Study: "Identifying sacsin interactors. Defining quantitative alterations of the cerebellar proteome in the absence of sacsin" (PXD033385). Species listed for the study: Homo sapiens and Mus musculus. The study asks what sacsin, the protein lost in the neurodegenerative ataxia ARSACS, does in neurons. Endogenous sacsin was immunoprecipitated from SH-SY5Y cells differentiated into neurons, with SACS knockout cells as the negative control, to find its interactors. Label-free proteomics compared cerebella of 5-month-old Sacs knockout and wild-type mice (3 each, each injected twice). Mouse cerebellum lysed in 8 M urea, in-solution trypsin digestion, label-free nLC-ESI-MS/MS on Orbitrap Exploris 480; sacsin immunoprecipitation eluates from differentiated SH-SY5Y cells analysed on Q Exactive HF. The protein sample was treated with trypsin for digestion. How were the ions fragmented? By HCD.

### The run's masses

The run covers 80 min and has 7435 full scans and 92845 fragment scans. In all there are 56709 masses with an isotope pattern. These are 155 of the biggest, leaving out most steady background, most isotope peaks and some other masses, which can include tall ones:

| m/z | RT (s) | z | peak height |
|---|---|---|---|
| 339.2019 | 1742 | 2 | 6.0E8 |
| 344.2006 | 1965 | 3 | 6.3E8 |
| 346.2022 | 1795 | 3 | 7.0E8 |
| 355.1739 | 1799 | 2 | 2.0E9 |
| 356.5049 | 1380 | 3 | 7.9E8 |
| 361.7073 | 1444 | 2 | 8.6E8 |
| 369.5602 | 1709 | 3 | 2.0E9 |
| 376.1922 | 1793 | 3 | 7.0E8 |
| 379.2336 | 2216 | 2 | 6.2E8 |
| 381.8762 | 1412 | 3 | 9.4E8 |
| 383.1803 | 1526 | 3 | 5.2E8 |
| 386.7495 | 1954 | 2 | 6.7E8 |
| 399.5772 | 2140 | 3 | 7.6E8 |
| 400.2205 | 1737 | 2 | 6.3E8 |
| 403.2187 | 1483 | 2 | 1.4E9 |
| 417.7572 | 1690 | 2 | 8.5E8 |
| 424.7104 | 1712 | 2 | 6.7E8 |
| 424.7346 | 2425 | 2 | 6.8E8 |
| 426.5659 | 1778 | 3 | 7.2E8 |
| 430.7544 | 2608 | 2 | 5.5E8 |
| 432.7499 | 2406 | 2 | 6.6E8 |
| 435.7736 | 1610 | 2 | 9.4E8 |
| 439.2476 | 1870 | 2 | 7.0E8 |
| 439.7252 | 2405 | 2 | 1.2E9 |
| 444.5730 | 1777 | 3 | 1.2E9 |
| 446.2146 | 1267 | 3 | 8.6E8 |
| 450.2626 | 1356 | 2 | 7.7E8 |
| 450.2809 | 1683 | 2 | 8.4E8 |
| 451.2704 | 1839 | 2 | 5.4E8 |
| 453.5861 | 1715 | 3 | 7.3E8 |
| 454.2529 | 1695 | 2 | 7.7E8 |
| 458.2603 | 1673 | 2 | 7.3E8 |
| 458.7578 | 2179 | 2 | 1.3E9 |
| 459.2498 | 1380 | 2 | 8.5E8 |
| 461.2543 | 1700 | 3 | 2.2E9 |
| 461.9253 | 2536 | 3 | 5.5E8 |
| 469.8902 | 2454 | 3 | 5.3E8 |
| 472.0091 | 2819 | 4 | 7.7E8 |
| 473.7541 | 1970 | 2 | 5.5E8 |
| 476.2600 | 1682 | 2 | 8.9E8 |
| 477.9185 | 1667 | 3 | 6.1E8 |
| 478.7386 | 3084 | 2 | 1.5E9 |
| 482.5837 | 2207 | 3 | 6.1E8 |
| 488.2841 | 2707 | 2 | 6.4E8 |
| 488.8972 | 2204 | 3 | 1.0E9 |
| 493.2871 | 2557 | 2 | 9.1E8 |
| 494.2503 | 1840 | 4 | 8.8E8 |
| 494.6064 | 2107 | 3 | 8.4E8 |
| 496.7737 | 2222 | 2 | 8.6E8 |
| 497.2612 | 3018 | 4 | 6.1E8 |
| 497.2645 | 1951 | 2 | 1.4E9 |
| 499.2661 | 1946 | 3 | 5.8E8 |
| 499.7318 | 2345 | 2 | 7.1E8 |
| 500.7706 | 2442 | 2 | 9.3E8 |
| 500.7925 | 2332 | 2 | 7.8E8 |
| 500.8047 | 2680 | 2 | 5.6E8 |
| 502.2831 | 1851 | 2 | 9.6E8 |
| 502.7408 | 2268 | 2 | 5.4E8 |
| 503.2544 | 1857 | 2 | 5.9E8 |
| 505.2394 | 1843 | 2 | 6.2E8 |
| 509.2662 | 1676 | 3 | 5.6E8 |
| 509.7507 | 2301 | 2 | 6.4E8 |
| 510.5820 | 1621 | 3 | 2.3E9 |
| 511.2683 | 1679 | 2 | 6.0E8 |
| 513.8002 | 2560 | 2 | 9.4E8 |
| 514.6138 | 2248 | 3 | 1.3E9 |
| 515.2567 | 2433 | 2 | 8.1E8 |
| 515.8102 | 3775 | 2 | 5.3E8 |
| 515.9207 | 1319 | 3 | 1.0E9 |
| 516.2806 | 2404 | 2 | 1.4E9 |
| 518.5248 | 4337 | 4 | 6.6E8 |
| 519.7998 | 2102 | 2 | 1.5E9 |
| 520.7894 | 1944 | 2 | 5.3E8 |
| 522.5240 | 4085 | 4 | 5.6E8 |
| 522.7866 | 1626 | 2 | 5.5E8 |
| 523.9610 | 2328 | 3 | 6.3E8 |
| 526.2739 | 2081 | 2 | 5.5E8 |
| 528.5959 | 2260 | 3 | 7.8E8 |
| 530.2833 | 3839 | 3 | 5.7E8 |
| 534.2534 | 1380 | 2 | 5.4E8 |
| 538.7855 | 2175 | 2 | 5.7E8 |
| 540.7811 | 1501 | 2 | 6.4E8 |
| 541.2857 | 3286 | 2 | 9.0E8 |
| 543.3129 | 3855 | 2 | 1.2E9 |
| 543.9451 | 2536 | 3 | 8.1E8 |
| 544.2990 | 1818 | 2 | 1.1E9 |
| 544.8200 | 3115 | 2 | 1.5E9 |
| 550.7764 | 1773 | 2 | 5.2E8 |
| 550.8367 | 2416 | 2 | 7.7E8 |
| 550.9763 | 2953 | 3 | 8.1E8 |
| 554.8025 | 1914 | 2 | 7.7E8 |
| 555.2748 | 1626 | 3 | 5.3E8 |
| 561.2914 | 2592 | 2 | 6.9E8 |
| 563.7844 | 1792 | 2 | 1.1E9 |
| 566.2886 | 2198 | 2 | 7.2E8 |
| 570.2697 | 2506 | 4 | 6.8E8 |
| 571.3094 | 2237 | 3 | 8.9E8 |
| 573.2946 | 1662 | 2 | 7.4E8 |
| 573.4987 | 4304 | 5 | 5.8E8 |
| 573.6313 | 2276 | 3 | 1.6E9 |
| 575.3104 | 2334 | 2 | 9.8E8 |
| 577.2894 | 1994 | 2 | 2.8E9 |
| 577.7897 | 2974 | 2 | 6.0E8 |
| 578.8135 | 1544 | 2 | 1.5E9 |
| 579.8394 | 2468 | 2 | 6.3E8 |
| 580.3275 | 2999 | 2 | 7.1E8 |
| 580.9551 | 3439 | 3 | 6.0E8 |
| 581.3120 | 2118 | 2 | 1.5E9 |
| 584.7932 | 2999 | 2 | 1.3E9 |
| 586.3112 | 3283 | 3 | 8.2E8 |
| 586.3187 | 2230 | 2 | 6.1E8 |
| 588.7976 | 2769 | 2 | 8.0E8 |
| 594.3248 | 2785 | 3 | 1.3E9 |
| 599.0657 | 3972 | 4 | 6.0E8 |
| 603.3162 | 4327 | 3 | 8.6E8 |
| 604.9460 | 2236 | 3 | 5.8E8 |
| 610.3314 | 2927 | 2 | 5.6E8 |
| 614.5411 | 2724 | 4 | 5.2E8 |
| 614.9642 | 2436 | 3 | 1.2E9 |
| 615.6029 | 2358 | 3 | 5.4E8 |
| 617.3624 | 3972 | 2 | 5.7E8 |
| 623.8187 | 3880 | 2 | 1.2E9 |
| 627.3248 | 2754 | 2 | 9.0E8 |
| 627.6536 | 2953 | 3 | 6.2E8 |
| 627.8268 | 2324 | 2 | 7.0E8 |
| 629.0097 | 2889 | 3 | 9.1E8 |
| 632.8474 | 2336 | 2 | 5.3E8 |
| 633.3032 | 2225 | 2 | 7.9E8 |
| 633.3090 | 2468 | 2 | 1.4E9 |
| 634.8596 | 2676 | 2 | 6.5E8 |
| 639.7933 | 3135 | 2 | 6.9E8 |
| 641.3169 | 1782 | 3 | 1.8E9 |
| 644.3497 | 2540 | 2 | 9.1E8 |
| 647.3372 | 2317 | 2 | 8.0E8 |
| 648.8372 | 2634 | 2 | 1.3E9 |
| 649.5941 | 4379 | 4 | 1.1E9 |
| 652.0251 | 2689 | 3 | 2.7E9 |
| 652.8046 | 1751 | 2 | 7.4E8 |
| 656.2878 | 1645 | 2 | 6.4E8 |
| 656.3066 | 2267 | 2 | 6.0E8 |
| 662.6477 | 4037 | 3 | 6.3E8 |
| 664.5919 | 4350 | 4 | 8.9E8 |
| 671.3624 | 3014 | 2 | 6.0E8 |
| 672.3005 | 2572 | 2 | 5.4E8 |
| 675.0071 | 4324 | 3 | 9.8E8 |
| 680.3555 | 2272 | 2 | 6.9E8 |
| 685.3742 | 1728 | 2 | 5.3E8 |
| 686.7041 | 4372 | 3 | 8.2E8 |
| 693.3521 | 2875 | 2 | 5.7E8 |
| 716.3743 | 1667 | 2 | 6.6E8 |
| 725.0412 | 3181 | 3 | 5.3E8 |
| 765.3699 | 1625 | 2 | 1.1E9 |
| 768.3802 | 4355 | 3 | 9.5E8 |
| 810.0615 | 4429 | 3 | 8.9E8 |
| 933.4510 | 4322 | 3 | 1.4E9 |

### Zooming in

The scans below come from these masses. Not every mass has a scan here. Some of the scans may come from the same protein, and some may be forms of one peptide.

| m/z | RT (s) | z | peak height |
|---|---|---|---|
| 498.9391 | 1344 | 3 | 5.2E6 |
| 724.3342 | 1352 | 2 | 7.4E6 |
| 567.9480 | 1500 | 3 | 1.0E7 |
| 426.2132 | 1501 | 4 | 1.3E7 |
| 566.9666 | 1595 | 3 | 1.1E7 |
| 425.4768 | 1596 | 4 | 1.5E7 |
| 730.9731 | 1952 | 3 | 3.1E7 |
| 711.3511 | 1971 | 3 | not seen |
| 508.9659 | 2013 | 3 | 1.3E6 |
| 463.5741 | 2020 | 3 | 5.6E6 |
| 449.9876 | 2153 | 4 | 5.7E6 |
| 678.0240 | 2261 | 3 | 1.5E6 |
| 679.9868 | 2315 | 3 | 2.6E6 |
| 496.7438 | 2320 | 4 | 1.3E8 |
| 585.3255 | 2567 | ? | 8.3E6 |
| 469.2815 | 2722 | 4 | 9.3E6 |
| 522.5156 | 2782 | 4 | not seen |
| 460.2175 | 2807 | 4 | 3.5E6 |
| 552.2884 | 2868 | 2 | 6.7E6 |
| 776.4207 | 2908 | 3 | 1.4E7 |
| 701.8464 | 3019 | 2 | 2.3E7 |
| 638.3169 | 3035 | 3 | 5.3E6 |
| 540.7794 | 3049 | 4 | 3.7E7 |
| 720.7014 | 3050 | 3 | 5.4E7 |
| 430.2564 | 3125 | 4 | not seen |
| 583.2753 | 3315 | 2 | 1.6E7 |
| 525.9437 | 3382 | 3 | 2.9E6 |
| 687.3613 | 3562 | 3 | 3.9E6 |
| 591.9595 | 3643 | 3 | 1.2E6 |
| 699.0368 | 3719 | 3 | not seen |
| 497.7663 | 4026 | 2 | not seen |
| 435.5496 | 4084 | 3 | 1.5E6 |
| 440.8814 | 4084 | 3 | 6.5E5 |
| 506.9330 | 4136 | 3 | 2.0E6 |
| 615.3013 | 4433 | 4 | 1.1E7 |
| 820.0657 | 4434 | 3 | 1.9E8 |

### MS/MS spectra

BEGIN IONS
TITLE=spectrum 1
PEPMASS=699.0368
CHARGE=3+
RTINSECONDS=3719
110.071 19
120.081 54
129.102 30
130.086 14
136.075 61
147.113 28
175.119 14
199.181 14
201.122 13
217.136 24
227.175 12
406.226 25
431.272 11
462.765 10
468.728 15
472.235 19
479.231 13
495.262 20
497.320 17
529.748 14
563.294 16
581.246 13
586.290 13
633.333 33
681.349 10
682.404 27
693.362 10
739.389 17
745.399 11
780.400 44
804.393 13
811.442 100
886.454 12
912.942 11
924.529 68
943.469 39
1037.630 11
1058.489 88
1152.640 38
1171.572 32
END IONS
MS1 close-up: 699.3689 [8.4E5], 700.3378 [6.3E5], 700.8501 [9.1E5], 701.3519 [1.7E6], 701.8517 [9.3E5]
Fragment ions: y1 147.113, y3 431.272, y5 633.333, y6 780.400, y7 943.469, y7^2 472.235, y8 1058.489, y8^2 529.748, y9 1171.572, y9^2 586.290, b4 497.320, b6 682.404, b7 811.442, b7^2 406.226, b8 924.529, b8^2 462.765, b10 1152.640, y1-18 129.102, y1-17 130.086, p-17^3 693.362, int LI-28 199.181, int LI 227.175, imm. F 120.081, imm. Y 136.075
Top candidate: RLQVGQELIDYFSDRQK
Assignment confidence: high

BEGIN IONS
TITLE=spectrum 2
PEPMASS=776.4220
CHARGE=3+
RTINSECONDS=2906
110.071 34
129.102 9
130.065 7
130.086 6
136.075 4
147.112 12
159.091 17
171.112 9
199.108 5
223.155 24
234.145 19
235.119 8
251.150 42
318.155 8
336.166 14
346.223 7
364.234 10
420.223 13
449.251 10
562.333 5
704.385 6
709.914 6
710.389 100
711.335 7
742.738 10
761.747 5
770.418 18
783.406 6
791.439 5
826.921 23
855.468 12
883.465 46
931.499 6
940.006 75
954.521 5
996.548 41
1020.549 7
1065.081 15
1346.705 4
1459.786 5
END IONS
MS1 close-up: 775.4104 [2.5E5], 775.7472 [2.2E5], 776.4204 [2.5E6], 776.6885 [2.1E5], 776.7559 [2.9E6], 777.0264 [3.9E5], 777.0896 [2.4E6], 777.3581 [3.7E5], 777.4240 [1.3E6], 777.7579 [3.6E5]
Fragment ions: y1 147.112, y2 234.145, y3 420.223, y8 1020.549, y13^2 783.406, y14^2 826.921, y15^2 883.465, y16^2 940.006, y17^2 996.548, y18^2 1065.081, y18^3 710.389, y19^3 742.738, b2 199.108, b3 336.166, b4 449.251, b5 562.333, b17^2 954.521, y1-18 129.102, y1-17 130.086, y16-17^2 931.499, b3-18 318.155, a2 171.112, p-18^3 770.418, int HL-28 223.155, int PH 235.119, int HL 251.150, int HLI 364.234, imm. H 110.071, imm. Y 136.075, imm. W 159.091
Top candidate: TPHLILSSSSQRPVIYQWSK
Assignment confidence: high

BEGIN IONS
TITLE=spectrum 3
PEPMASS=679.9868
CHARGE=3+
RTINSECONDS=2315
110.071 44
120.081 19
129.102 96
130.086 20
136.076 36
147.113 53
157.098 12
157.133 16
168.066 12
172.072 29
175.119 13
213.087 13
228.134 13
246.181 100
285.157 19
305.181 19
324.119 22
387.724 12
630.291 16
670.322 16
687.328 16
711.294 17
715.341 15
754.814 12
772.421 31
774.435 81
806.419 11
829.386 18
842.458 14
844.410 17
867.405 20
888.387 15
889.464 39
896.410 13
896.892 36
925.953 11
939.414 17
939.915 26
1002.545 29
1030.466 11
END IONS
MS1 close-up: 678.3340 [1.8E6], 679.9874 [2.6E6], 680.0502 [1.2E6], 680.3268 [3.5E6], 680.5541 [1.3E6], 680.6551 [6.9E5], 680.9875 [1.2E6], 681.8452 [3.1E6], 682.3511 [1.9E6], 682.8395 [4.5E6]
Fragment ions: no ion series assigned
Top candidate: unassigned

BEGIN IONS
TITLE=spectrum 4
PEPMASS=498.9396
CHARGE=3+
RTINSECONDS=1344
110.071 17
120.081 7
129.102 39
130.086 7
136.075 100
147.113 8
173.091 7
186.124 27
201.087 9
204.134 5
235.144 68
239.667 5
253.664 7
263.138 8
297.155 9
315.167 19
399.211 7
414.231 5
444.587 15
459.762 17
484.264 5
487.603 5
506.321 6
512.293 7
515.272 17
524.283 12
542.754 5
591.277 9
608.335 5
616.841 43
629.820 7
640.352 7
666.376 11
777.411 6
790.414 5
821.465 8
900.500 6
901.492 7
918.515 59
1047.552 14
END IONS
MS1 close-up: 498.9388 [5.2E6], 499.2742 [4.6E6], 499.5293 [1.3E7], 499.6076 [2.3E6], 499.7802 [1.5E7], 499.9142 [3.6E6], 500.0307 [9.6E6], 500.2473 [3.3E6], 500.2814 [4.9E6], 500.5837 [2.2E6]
Fragment ions: y1 147.113, y7 821.465, y8 918.515, y8^2 459.762, y9 1047.552, y9^2 524.283, y11^2 616.841, y12^2 666.376, y12^3 444.587, b2 263.138, y1-18 129.102, y1-17 130.086, y8-18 900.500, y8-17 901.492, y9-18^2 515.272, y11-17^2 608.335, a2 235.144, int GK 186.124, int GKE-18 297.155, int GKE 315.167, imm. F 120.081, imm. Y 136.075
Top candidate: YVGKEPSGLRFNK
Assignment confidence: high
Apparently also in the isolation window: HRLVLTQEQLHQLHSR, 4+, precursor 499.53. Ions: y3 399.211, b4 506.321, y4 512.293, y5 640.352, y6 777.411

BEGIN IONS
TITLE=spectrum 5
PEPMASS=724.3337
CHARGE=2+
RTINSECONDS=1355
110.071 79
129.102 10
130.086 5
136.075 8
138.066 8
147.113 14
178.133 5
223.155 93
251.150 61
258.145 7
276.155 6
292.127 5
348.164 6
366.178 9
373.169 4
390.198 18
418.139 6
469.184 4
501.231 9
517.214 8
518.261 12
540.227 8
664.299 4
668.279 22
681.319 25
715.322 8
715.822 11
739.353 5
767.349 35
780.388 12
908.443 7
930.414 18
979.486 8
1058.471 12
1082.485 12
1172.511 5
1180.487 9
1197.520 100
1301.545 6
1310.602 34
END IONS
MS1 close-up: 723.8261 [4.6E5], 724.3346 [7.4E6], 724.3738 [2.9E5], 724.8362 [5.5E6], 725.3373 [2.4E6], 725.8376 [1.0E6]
Fragment ions: y1 147.113, y2 276.155, y3 390.198, y4 518.261, y5 681.319, y6 780.388, y9 1082.485, y10 1197.520, y11 1310.602, b2 251.150, b3 366.178, b6 668.279, b7 767.349, b8 930.414, b9 1058.471, b10 1172.511, b11 1301.545, y1-18 129.102, y1-17 130.086, y2-18 258.145, y3-17 373.169, y4-17 501.231, y5-17 664.299, y10-17 1180.487, b3-18 348.164, a2 223.155, a7 739.353, p-18^2 715.322, p-17^2 715.822, int YQ 292.127, int DC[Carbamidomethyl]AA 418.139, imm. H 110.071, imm. Y 136.075
Top candidate: HIDC[Carbamidomethyl]AAVYQNEK
Assignment confidence: high

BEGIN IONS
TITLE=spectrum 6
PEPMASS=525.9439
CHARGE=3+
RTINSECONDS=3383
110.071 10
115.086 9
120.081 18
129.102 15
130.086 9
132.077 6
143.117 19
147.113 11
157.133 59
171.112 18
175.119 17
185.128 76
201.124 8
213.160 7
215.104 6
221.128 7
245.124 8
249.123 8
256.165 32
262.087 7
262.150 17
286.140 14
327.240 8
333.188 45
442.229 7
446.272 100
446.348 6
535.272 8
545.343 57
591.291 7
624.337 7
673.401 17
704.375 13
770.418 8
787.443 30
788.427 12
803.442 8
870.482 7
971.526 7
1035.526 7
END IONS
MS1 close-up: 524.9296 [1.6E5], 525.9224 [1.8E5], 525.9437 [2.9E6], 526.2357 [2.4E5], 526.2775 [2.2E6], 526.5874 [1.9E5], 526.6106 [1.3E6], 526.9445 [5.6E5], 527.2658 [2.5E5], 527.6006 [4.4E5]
Fragment ions: y1 175.119, y2 262.150, y3 333.188, y4 446.272, y5 545.343, y6 673.401, y7 787.443, y9 1035.526, b2 185.128, b3 256.165, y2-17 245.124, y7-17 770.418, y8-64 870.482, y9-64 971.526, b7-18 624.337, a2 157.133, int AV-28 143.117, int AV 171.112, int VL 213.160, int VD 215.104, int M[Oxidation]N 262.087, int AVD 286.140
Top candidate: LAAVDATM[Oxidation]NQVLASR
Assignment confidence: high

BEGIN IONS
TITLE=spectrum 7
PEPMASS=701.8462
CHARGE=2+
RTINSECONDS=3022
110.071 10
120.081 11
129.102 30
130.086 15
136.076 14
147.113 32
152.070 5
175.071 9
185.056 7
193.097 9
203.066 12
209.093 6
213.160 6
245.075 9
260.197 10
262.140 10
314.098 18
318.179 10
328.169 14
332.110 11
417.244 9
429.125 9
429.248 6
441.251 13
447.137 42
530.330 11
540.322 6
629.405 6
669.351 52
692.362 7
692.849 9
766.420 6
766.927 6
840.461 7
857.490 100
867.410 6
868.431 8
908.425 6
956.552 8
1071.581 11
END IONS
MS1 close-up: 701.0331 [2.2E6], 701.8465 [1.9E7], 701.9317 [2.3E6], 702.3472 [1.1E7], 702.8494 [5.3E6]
Fragment ions: y1 147.113, y3 318.179, y4 417.244, y5 530.330, y6 629.405, y8 857.490, y8^2 429.248, y9 956.552, y10 1071.581, b2 203.066, b3 332.110, b4 447.137, y1-18 129.102, y1-17 130.086, y8-17 840.461, b2-18 185.056, b3-18 314.098, b4-18 429.125, a2 175.071, p-18^2 692.849, int VL 213.160, int ED 245.075, int VPM 328.169, int PMVL 441.251, int PMVLV 540.322
Top candidate: DSEDVPMVLVGNK
Assignment confidence: high

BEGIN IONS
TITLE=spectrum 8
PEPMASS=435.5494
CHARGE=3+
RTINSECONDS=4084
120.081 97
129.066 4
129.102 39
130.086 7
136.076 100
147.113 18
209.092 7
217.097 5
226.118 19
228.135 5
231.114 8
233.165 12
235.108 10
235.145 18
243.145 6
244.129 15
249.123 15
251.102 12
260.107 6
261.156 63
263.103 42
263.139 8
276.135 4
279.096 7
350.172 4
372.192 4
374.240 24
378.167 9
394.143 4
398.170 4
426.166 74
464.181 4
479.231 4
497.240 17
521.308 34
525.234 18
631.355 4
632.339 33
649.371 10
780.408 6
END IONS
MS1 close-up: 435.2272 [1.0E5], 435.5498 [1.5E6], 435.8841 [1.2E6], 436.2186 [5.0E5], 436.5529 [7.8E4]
Fragment ions: y1 147.113, y2 261.156, y3 374.240, y4 521.308, y5 649.371, y6 780.408, b2 263.103, b3 426.166, b4 525.234, y1-18 129.102, y1-17 130.086, y2-18 243.145, y2-17 244.129, y5-17 632.339, a2 235.108, a3 398.170, a4 497.240, int LN 228.135, int YV-28 235.145, int DY-28 251.102, int MQ 260.107, int YV 263.139, int QF 276.135, int DY 279.096, int DYV 378.167, imm. F 120.081, imm. Y 136.076
Top candidate: FDYVMQFLNK
Assignment confidence: high

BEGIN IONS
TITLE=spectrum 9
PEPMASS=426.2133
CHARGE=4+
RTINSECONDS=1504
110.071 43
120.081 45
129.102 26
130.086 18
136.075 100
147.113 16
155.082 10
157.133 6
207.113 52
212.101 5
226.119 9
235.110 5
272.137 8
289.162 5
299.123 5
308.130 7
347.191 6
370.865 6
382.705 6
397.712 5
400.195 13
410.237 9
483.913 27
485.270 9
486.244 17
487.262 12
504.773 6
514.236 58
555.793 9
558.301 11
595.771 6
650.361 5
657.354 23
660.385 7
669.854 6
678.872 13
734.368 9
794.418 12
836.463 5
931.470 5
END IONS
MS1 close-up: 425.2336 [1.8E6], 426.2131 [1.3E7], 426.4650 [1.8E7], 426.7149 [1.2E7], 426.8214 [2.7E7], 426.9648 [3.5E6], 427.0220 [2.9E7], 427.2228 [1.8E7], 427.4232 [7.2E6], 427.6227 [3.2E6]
Fragment ions: y1 147.113, y6 836.463, y7^2 487.262, y8^2 555.793, y8^3 370.865, y10^2 669.854, y11^2 734.368, b2 235.110, y1-18 129.102, y1-17 130.086, a2 207.113, imm. H 110.071, imm. F 120.081, imm. Y 136.075
Top candidate: SFEDIHHYREQIK
Assignment confidence: high
Apparently also in the isolation window: RDQNYPGAIAIHHPNVAEK, 5+, precursor 426.82. Ions: b2 272.137, y3 347.191, b3 400.195, b4 514.236, y6 657.354, y7 794.418, y8 931.470

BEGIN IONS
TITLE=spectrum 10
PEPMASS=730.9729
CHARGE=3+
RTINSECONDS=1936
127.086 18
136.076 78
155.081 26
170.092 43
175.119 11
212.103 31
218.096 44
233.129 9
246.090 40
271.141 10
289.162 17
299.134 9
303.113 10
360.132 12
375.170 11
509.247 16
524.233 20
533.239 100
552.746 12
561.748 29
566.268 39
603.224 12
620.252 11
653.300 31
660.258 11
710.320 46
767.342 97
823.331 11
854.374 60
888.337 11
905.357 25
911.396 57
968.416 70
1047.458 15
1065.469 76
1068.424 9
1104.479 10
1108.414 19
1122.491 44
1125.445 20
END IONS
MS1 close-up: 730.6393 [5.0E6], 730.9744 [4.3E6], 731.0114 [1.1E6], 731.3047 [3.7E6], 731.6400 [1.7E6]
Fragment ions: y1 175.119, y3 289.162, y5 509.247, y6 566.268, y7 653.300, y8 710.320, y9 767.342, y10 854.374, y11 911.396, y12 968.416, y13 1065.469, y13^2 533.239, y14 1122.491, y14^2 561.748, b2 246.090, b3 303.113, b4 360.132, b6 620.252, b10 905.357, b11 1068.424, b12 1125.445, y9-18^2 375.170, y13-18 1047.458, y13-18^2 524.233, y14-18 1104.479, y14-18^2 552.746, b6-17 603.224, b10-17 888.337, b12-17 1108.414, a2 218.096, int GP-28 127.086, int GP 155.081, int GGP 212.103, int PGGS 299.134, imm. Y 136.076
Top candidate: NMGGPYGGGNYGPGGSGGSGGYGGR picked at isotope +1
Assignment confidence: fairly high

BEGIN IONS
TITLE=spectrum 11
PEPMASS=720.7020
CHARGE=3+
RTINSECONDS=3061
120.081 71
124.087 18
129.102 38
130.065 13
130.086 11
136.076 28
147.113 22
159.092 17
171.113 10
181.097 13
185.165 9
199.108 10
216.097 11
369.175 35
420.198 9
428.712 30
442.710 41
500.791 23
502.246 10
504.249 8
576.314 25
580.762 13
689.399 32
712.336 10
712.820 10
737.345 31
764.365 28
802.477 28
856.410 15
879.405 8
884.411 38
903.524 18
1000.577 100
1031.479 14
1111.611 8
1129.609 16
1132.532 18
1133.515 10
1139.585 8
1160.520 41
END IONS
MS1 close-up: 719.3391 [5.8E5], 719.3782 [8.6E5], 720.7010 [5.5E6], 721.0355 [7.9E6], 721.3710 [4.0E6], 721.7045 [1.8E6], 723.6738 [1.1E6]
Fragment ions: y5 576.314, y6 689.399, y7 802.477, y8 903.524, y9 1000.577, y9^2 500.791, y10 1129.609, b7 737.345, b7^2 369.175, b8 884.411, b8^2 442.710, b9 1031.479, b10 1160.520, b10^2 580.762, y10-18 1111.611, a8 856.410, a10 1132.532, int PT-28 171.113, int PT-18 181.097, int PT 199.108, int QS 216.097, imm. F 120.081
Top candidate: RHQSGGNFFEPTLLSNVTR
Assignment confidence: fairly high

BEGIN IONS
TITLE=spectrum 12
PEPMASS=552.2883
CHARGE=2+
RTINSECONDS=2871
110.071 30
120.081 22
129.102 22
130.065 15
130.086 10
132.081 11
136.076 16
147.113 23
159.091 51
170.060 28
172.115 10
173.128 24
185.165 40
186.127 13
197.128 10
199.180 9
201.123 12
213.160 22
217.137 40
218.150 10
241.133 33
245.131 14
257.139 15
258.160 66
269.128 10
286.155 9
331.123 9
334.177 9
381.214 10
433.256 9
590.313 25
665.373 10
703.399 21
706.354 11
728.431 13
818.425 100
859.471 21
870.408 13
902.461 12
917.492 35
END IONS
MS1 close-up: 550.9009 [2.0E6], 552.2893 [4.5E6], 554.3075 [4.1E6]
Fragment ions: y1 147.113, y5 590.313, y6 703.399, y7 818.425, y8 917.492, b2 286.155, y1-18 129.102, y1-17 130.086, a2 258.160, int SDQ 331.123, imm. W 159.091
Top candidate: WVDISDQLK
Assignment confidence: high

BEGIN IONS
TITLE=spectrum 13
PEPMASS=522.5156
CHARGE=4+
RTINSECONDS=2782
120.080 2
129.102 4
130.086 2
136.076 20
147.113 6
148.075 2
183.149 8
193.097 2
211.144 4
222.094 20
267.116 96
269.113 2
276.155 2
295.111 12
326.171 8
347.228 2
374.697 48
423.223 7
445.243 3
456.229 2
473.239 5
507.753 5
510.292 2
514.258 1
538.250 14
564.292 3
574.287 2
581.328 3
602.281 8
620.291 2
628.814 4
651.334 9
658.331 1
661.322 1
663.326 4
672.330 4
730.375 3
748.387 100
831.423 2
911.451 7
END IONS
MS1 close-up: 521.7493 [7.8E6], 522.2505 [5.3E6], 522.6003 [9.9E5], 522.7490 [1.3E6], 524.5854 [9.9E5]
Fragment ions: y1 147.113, y3 347.228, y4 510.292, y5 581.328, y7 831.423, b4 514.258, b8^2 507.753, b9^2 564.292, b10^2 628.814, b11^2 672.330, y1-18 129.102, y1-17 130.086, b11-18^2 663.326, imm. Y 136.076
Top candidate: ERIDTRNELESYAYSLK
Assignment confidence: fairly high
Apparently also in the isolation window: MYPIDFEK, 2+, precursor 521.75. Ions: y2 276.155, b2 295.111, y3 423.223, y4 538.250, y5 651.334, y6 748.387, y7 911.451

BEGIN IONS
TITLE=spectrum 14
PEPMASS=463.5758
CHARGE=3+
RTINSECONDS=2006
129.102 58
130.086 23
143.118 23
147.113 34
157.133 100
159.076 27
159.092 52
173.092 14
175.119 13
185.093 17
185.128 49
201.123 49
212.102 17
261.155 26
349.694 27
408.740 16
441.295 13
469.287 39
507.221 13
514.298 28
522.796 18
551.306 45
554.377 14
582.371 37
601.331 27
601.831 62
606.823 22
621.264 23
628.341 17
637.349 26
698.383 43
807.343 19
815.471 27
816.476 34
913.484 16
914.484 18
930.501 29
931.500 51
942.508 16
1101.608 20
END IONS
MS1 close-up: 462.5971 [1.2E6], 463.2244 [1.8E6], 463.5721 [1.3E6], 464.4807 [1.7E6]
Fragment ions: y1 147.113, y4 507.221, y5 621.264, y6 807.343, b4 469.287, b5 582.371, y1-18 129.102, y1-17 130.086, a4 441.295, a5 554.377, imm. W 159.092
Top candidate: RLQALWNAC[Carbamidomethyl]EK
Assignment confidence: high

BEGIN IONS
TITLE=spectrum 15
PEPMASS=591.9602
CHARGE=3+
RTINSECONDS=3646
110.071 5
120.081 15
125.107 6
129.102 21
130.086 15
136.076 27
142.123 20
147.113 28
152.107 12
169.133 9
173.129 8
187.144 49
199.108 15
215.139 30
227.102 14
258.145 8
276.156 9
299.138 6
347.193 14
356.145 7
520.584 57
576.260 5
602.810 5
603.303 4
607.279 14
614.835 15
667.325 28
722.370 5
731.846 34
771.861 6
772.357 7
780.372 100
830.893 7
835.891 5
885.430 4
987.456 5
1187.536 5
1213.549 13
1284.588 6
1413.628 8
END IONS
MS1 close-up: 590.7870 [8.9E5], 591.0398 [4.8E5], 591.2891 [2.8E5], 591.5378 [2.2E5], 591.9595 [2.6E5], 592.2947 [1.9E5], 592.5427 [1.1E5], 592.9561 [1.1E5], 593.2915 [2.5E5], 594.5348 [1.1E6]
Fragment ions: y1 147.113, y2 276.156, y3 347.193, y5 576.260, y11^2 667.325, y12^2 731.846, y13^2 780.372, y13^3 520.584, y14^2 830.893, b2 215.139, y1-18 129.102, y1-17 130.086, y2-18 258.145, y13-17^2 771.861, a2 187.144, int TP 199.108, int PE 227.102, int PEE 356.145, y13-17^2 M+1 772.357
Top candidate: LTPEEIERMVNDAEK
Assignment confidence: high

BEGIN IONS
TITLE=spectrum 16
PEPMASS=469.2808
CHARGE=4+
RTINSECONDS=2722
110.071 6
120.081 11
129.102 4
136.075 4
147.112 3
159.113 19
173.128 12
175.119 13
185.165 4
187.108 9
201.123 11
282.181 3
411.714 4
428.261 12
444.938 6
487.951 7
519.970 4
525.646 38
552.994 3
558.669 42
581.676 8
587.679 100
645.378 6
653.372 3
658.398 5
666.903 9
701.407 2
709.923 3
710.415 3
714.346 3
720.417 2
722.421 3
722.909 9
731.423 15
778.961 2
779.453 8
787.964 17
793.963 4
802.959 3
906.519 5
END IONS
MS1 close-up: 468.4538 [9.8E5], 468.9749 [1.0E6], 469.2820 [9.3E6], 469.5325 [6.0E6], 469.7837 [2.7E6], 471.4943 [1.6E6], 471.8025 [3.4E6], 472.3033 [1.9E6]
Fragment ions: y1 175.119, y5 645.378, y7^2 428.261, y11^2 666.903, y11^3 444.938, y12^2 731.423, y12^3 487.951, y13^2 787.964, y13^3 525.646, y14^3 558.669, y15^3 587.679, b2 201.123, y12-18^2 722.421, y12-17^2 722.909, y13-18^2 778.961, y13-17^2 779.453, b3-18 282.181, b13-17^2 720.417, a2 173.128, int SV-28 159.113, int SV 187.108, imm. H 110.071
Top candidate: ISVLEALRHPIQVSRR
Assignment confidence: high

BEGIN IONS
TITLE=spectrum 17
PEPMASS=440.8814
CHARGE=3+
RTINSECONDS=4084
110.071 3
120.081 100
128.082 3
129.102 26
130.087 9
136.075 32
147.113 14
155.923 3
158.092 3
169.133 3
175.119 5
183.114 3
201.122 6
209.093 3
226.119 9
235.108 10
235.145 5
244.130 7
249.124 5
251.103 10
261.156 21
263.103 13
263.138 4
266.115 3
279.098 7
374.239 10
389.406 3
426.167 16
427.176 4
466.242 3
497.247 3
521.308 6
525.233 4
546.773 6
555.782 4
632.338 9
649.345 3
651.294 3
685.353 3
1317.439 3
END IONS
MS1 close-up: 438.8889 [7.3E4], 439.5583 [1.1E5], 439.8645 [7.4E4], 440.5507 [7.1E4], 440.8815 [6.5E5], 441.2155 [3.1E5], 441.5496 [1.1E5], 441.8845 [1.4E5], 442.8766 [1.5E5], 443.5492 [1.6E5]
Compared with scan 8, the neutral mass is about 16.00 Da heavier. Recurring here: that scan's b2, b3, b4, y1, y2, y3 and y4.
Fragment ions: y1 147.113, y2 261.156, y3 374.239, y4 521.308, b2 263.103, b3 426.167, b4 525.233, y1-18 129.102, y1-17 130.087, y2-17 244.130, y5-17 632.338, a2 235.108, int YV-28 235.145, int DY-28 251.103, int YV 263.138, int DY 279.098, imm. F 120.081, imm. Y 136.075
Top candidate: FDYVM[Oxidation]QFLNK
Assignment confidence: high

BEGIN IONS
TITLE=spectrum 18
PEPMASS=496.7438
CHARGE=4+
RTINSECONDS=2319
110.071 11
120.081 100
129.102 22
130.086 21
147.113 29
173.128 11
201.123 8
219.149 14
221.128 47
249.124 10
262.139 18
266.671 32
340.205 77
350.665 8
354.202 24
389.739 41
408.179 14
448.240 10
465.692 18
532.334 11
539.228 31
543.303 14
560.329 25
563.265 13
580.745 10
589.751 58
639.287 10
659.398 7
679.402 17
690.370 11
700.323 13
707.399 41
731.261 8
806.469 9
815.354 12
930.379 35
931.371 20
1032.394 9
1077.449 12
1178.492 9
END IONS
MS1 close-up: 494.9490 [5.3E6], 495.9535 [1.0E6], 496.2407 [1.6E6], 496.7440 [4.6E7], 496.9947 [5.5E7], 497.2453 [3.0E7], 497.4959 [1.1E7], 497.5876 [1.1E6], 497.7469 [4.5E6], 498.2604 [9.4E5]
Fragment ions: y1 147.113, y2 262.139, y4 448.240, y5 563.265, y6 700.323, y6^2 350.665, y7 815.354, y7^2 408.179, y8 930.379, y8^2 465.692, y9 1077.449, y9^2 539.228, y10 1178.492, y10^2 589.751, y11^2 639.287, b5 560.329, b6 707.399, b6^2 354.202, b7 806.469, y1-18 129.102, y1-17 130.086, y10-18^2 580.745, b5-17 543.303, b6-17 690.370, a5 532.334, a6 679.402, int VT-28 173.128, int VT 201.123, int TF-28 221.128, int TF 249.124, imm. H 110.071, imm. F 120.081
Top candidate: KRGFAFVTFDDHDSVDK
Assignment confidence: high

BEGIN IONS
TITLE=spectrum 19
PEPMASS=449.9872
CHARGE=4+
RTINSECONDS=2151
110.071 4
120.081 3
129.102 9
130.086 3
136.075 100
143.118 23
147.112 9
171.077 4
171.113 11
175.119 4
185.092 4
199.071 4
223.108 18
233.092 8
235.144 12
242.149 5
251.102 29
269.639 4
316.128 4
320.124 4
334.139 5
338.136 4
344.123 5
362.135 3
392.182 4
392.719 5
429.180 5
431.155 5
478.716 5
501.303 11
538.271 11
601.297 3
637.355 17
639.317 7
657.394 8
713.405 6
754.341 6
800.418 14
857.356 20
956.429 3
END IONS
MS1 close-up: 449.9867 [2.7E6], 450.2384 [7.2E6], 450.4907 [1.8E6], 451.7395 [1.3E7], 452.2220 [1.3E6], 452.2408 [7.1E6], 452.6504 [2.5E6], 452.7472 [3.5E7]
Fragment ions: y1 175.119, y4 538.271, y4^2 269.639, y5 639.317, y6 754.341, y7 857.356, y7^2 429.180, y8 956.429, y8^2 478.716, b5 501.303, b7 657.394, b5-18^2 242.149, imm. H 110.071
Top candidate: KTTGLVGLAVCDTPHER
Assignment confidence: high

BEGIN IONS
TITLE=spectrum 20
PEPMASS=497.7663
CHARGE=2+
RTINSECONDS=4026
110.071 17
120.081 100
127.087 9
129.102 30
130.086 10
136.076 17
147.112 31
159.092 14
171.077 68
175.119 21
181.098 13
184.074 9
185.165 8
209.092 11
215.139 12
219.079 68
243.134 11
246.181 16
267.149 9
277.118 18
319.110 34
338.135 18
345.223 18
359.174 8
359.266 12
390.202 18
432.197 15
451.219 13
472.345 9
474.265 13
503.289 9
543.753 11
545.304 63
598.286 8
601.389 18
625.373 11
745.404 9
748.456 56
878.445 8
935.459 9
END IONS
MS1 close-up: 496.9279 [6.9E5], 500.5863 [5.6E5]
Fragment ions: y1 147.112, y2 246.181, y3 359.266, y4 472.345, y5 601.389, y6 748.456, y1-18 129.102, y1-17 130.086, a2 219.079, int FEI 390.202, imm. F 120.081
Top candidate: DMFEILVK
Assignment confidence: high

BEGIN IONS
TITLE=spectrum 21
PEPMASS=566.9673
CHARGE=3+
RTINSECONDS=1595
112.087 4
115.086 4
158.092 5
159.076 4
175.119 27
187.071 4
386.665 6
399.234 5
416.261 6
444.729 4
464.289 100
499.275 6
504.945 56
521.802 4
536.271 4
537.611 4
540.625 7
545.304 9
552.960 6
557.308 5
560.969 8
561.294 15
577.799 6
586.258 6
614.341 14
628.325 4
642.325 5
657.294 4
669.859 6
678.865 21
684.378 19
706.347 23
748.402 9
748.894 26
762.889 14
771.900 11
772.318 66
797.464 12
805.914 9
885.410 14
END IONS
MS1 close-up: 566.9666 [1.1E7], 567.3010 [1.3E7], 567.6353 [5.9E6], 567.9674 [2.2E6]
Fragment ions: y1 175.119, y3 416.261, y4 545.304, y7^2 464.289, y8^2 521.802, y10^2 614.341, y11^2 678.865, y12^3 504.945, b2 187.071, b5 586.258, b6 657.294, b7 772.318, b7^2 386.665, b8 885.410, b10^2 577.799, b11^2 642.325, b12^2 706.347, b13^2 762.889, y1-17 158.092, y3-17 399.234, y5-17 684.378, y6-17 797.464, y11-18^2 669.859, y12-17^2 748.402, y13-17^2 805.914, a2 159.076, p-18^3 560.969, p-17^3 561.294, imm. R-17 112.087
Top candidate: ADRENADIIREQIR
Assignment confidence: high

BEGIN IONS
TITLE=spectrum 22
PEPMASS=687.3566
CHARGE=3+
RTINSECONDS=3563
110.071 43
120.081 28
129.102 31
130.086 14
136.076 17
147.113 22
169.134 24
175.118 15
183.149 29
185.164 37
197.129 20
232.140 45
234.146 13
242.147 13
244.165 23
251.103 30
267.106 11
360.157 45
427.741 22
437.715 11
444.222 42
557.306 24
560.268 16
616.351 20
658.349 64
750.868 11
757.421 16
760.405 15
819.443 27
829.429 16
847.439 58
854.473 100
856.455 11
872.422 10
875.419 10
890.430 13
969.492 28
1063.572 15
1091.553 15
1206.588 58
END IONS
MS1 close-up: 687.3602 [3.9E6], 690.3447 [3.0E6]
Fragment ions: y1 175.118, y2 232.140, y4 444.222, y5 557.306, y6 658.349, y7 757.421, y8 854.473, y8^2 427.741, y9 969.492, b6 616.351, b8 760.405, b9 847.439, b11 1091.553, b12 1206.588, b9-18 829.429, a9 819.443, a11 1063.572, int PV-28 169.134, int PV 197.129, int PFD 360.157, imm. F 120.081
Top candidate: GRAIFASGSPFDPVTLPDGR
Assignment confidence: high

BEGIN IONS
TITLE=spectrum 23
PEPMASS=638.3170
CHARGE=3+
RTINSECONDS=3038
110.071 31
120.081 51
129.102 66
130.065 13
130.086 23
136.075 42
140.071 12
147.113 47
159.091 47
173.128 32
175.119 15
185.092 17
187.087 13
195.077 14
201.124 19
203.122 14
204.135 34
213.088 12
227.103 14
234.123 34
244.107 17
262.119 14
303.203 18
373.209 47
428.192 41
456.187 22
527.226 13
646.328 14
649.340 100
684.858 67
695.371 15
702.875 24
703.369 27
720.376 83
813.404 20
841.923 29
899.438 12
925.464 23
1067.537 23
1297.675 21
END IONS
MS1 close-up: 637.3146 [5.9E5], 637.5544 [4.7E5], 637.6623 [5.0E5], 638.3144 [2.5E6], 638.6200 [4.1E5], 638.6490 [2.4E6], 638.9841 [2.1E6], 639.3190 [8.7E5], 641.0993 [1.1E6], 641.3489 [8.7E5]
Fragment ions: y1 147.113, y3 373.209, y7 695.371, y12 1297.675, y12^2 649.340, y13^2 684.858, y14^2 720.376, y16^2 841.923, y1-18 129.102, y1-17 130.086, y2-17^2 130.065, b2-18 213.088, b4-18 456.187, b5-18 527.226, int PE 227.103, int GW 244.107, imm. F 120.081, imm. W 159.091
Top candidate: ETGWAAPFMRAPPGAPEK
Assignment confidence: fairly high

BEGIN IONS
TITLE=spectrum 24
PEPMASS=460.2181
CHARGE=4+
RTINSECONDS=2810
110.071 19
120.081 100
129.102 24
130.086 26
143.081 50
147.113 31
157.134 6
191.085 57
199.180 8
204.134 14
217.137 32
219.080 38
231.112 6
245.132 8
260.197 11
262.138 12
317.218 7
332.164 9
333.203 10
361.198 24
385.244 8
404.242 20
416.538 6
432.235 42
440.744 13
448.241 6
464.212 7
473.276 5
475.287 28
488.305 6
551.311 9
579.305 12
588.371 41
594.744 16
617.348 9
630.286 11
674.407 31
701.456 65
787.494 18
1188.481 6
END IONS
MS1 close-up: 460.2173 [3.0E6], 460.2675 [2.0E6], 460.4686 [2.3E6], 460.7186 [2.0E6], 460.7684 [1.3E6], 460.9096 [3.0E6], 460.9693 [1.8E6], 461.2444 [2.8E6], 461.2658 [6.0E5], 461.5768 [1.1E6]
Fragment ions: y1 147.113, y2 262.138, y4 448.241, y11^2 630.286, b3 361.198, b4 432.235, b5 579.305, b12^3 464.212, y1-18 129.102, y1-17 130.086, a3 333.203, a4 404.242, a5 551.311, imm. H 110.071, imm. F 120.081
Top candidate: RGFAFVT[Dehydrated]FDDHDSVDK
Assignment confidence: very low
Other candidates: RGFAFVTFD[Dehydrated]DHDSVDK, very low; RGFAFVTFDD[Dehydrated]HDSVDK, very low; RGFAFVTFDDHD[Dehydrated]SVDK, very low

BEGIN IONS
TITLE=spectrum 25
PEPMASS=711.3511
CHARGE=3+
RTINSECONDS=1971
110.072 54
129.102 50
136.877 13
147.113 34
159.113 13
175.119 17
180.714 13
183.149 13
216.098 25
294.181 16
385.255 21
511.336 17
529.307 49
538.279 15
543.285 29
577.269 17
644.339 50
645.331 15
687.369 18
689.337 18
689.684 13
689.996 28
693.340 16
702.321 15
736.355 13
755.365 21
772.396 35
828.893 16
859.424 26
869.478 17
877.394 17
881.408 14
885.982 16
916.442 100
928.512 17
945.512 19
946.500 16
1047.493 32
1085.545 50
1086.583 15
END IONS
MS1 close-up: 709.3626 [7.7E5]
Fragment ions: y1 175.119, y3 385.255, y5 529.307, y6 644.339, y7 772.396, y8 859.424, y9 916.442, y10 1047.493, b4 511.336, b8 869.478, b10 1085.545, b10^2 543.285, y7-17 755.365, b14-17^2 736.355, int SQ 216.098
Top candidate: LQRLPSSSSEMGSQDGSPLR
Assignment confidence: high

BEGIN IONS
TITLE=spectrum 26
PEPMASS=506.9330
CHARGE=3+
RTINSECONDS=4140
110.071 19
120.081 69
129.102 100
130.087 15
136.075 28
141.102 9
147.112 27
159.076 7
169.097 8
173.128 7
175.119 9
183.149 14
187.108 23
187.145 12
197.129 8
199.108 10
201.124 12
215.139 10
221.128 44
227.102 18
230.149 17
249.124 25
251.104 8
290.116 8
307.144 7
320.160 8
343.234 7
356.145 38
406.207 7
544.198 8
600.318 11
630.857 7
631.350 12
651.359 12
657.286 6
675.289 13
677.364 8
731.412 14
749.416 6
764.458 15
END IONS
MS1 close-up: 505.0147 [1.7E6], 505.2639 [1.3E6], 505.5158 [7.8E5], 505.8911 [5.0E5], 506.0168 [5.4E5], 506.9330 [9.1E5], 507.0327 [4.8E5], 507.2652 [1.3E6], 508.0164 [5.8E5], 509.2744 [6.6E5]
Fragment ions: y1 147.112, y2 230.149, y3 343.234, y7 731.412, y11^2 600.318, b2 249.124, b3 320.160, b6 675.289, y1-18 129.102, y1-17 130.087, b6-18 657.286, a2 221.128, int SAM 290.116, int PEE 356.145, imm. F 120.081
Top candidate: TFAPEEISAMVLT[Dehydrated]K
Assignment confidence: fairly high

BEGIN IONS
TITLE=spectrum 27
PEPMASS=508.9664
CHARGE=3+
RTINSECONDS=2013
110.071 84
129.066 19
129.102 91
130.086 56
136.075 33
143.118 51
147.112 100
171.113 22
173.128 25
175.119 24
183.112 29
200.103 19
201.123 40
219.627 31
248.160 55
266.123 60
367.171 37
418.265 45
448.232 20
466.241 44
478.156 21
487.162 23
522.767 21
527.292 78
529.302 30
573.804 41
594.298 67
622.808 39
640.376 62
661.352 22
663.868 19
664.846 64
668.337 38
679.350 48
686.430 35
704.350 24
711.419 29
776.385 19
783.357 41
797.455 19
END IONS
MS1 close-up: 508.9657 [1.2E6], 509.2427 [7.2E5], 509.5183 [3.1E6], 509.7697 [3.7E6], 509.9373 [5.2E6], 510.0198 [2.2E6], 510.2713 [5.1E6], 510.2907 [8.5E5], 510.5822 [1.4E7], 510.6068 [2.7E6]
Fragment ions: y1 147.112, b4 527.292, b5 640.376, b6 711.419, y1-18 129.102, y1-17 130.086, y7-17 797.455
Top candidate: RQLEIAQGQILQK
Assignment confidence: fairly high
Apparently also in the isolation window: HQTVQLPREGLDDQGLTK, 4+, precursor 509.52. Ions: y2 248.160, b2 266.123, b3 367.171, y4 418.265, b4 466.241, b5 594.298, y6 661.352

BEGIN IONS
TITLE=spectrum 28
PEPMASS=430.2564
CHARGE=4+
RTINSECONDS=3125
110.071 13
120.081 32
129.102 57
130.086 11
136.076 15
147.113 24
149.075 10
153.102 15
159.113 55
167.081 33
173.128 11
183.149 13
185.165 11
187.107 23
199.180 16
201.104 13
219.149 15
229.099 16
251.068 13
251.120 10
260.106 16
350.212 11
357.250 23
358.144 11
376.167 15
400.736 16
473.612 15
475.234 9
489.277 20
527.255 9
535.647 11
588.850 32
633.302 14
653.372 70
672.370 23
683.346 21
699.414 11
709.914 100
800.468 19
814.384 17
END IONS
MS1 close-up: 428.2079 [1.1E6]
Relative to scan 16, the neutral mass is about 156.10 Da lighter. Moved by the same mass, divided by the ion's charge: scan 16's y5 to 489.277 (y4 here), y7^2 to 350.212 (y6^2 here), y11^2 to 588.850 (y10^2 here), y12^2 to 653.372 (y11^2 here), y13^2 to 709.914 (y12^2 here).
Fragment ions: y4 489.277, y6 699.414, y6^2 350.212, y10^2 588.850, y11^2 653.372, y12^2 709.914, y12^3 473.612, y14^3 535.647, a2 173.128, imm. H 110.071
Top candidate: ISVLEALRHPIQVSR
Assignment confidence: fairly high

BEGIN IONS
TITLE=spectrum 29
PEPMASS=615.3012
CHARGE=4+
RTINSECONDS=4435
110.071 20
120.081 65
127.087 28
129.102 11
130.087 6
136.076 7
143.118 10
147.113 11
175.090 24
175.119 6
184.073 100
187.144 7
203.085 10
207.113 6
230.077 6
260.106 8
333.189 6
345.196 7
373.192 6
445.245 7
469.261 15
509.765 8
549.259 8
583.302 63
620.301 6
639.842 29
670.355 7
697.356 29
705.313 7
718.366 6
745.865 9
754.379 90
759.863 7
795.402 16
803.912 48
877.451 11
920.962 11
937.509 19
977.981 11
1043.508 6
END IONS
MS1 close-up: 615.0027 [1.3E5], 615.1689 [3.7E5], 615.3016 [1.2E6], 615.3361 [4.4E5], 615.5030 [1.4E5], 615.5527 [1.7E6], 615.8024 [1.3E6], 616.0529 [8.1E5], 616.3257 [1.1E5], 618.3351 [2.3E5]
Fragment ions: y1 175.119, y3 333.189, y5 549.259, y6 620.301, y8^2 445.245, y9^2 509.765, y10^2 583.302, y11^2 639.842, y12^2 697.356, y13^2 754.379, y14^2 803.912, y15^2 877.451, y16^2 920.962, y17^2 977.981, y18^2 1043.508, b2 203.085, b3 260.106, b4 373.192, b7 705.313, y13-17^2 745.865, y14-17^2 795.402, a2 175.090, a4 345.196, int ND 230.077, imm. F 120.081
Top candidate: AMGIMNSFVNDIFERIASEASR
Assignment confidence: high

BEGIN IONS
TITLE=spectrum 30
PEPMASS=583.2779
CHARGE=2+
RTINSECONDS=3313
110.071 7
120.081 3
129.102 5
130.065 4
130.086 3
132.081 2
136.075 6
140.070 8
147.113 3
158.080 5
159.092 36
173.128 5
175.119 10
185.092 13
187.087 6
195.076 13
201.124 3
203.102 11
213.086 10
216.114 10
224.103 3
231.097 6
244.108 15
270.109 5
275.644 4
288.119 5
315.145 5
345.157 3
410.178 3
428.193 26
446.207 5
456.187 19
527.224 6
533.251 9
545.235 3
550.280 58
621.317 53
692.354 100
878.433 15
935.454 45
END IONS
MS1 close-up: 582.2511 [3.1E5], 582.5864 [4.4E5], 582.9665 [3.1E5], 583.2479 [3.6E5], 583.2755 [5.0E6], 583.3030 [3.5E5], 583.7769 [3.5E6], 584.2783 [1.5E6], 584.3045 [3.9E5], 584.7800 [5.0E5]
Fragment ions: y1 175.119, y4 550.280, y5 621.317, y6 692.354, y7 878.433, y8 935.454, b2 231.097, b3 288.119, b5 545.235, y4-17 533.251, b2-18 213.086, b3-18 270.109, b4-18 456.187, b5-18 527.224, a2 203.102, int GW-28 216.114, int GW 244.108, int GWA 315.145, int TGW 345.157, imm. F 120.081, imm. W 159.092
Top candidate: ETGWAAPFMR
Assignment confidence: high

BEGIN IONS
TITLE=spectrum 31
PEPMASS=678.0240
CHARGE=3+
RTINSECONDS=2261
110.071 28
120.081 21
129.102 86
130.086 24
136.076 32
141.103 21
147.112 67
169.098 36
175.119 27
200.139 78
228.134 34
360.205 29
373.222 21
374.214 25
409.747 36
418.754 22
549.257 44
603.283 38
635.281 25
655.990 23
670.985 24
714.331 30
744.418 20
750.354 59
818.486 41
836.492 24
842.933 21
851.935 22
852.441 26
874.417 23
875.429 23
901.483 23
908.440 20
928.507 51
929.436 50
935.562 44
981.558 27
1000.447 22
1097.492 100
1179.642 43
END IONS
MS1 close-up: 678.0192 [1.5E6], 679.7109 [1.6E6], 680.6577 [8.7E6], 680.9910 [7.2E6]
Fragment ions: no ion series assigned
Top candidate: no confident match

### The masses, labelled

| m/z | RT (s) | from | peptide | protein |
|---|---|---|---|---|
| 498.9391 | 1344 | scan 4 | YVGKEPSGLRFNK | Gls |
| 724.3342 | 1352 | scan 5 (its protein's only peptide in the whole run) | HIDC[Carbamidomethyl]AAVYQNEK | Akr1c20 (rests on one peptide) |
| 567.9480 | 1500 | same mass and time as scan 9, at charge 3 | SFEDIHHYREQIK | Kras |
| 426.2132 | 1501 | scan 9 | SFEDIHHYREQIK | Kras |
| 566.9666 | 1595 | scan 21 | ADRENADIIREQIR | Atad3a |
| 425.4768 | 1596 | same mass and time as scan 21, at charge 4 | ADRENADIIREQIR | Atad3a |
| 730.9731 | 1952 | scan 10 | NMGGPYGGGNYGPGGSGGSGGYGGR picked at isotope +1 | Hnrnpa2b1 |
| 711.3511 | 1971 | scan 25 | LQRLPSSSSEMGSQDGSPLR | Ggt7 |
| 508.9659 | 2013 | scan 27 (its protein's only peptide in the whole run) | RQLEIAQGQILQK | Maco1 (rests on one peptide) |
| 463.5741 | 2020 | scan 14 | RLQALWNAC[Carbamidomethyl]EK | Arhgap44 |
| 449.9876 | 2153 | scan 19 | KTTGLVGLAVCDTPHER | Ndufa5 |
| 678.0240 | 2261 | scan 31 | unassigned | - |
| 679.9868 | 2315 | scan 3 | unassigned | - |
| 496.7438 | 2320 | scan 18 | KRGFAFVTFDDHDSVDK | Hnrnpa1 (or a close relative) |
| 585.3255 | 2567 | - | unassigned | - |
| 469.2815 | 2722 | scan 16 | ISVLEALRHPIQVSRR | Atad3a |
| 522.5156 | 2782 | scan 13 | ERIDTRNELESYAYSLK | Hspa5 |
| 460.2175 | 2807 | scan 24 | RGFAFVT[Dehydrated]FDDHDSVDK (only a guess) | Hnrnpa1 (or a close relative), if the peptide is right |
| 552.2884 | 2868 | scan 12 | WVDISDQLK | Nudt9 |
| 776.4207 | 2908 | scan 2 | TPHLILSSSSQRPVIYQWSK | Lgi1 |
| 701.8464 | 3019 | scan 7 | DSEDVPMVLVGNK | Kras |
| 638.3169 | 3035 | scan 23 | ETGWAAPFMRAPPGAPEK | Syp |
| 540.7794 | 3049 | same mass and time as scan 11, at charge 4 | RHQSGGNFFEPTLLSNVTR | Aldh5a1 |
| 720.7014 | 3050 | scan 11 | RHQSGGNFFEPTLLSNVTR | Aldh5a1 |
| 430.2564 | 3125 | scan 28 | ISVLEALRHPIQVSR | Atad3a |
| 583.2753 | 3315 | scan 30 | ETGWAAPFMR | Syp |
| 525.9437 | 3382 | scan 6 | LAAVDATM[Oxidation]NQVLASR | a variant or close relative of Pdia6 |
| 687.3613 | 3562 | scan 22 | GRAIFASGSPFDPVTLPDGR | Me1 |
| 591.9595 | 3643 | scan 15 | LTPEEIERMVNDAEK | Hspa5 |
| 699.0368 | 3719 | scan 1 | RLQVGQELIDYFSDRQK | Clasp1 |
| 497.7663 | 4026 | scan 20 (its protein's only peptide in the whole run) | DMFEILVK | Mtm1 (rests on one peptide) |
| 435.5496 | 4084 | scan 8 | FDYVMQFLNK | Gls |
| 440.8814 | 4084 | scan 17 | FDYVM[Oxidation]QFLNK | Gls |
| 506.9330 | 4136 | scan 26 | TFAPEEISAMVLT[Dehydrated]K | Hspa5 |
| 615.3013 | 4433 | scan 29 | AMGIMNSFVNDIFERIASEASR | H2bc7 (or a close relative) |
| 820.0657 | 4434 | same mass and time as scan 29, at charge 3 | AMGIMNSFVNDIFERIASEASR | H2bc7 (or a close relative) |

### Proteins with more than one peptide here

- Scans 4, 8 and 17: 2 peptides of Glutaminase kidney isoform, mitochondrial (Gls, D3Z7P3). These scans cover residues 313-325 and 360-369 of its 674 residues.
- Scans 7 and 9: 2 peptides of GTPase KRas (Kras, P32883). These scans cover residues 89-101 and 105-117 of its 189 residues.
- Scans 13, 15 and 26: 3 peptides of Endoplasmic reticulum chaperone BiP (Hspa5, P20029). These scans cover residues 140-153, 534-548 and 558-574 of its 655 residues.
- Scans 16, 21 and 28: 3 peptides of ATPase family AAA domain-containing protein 3A (Atad3a, Q925I1). These scans cover residues 198-211 and 290-305 of its 591 residues.
- Scans 23 and 30: 2 peptides of Synaptophysin (Syp, Q62277). These scans cover residues 226-243 of its 314 residues.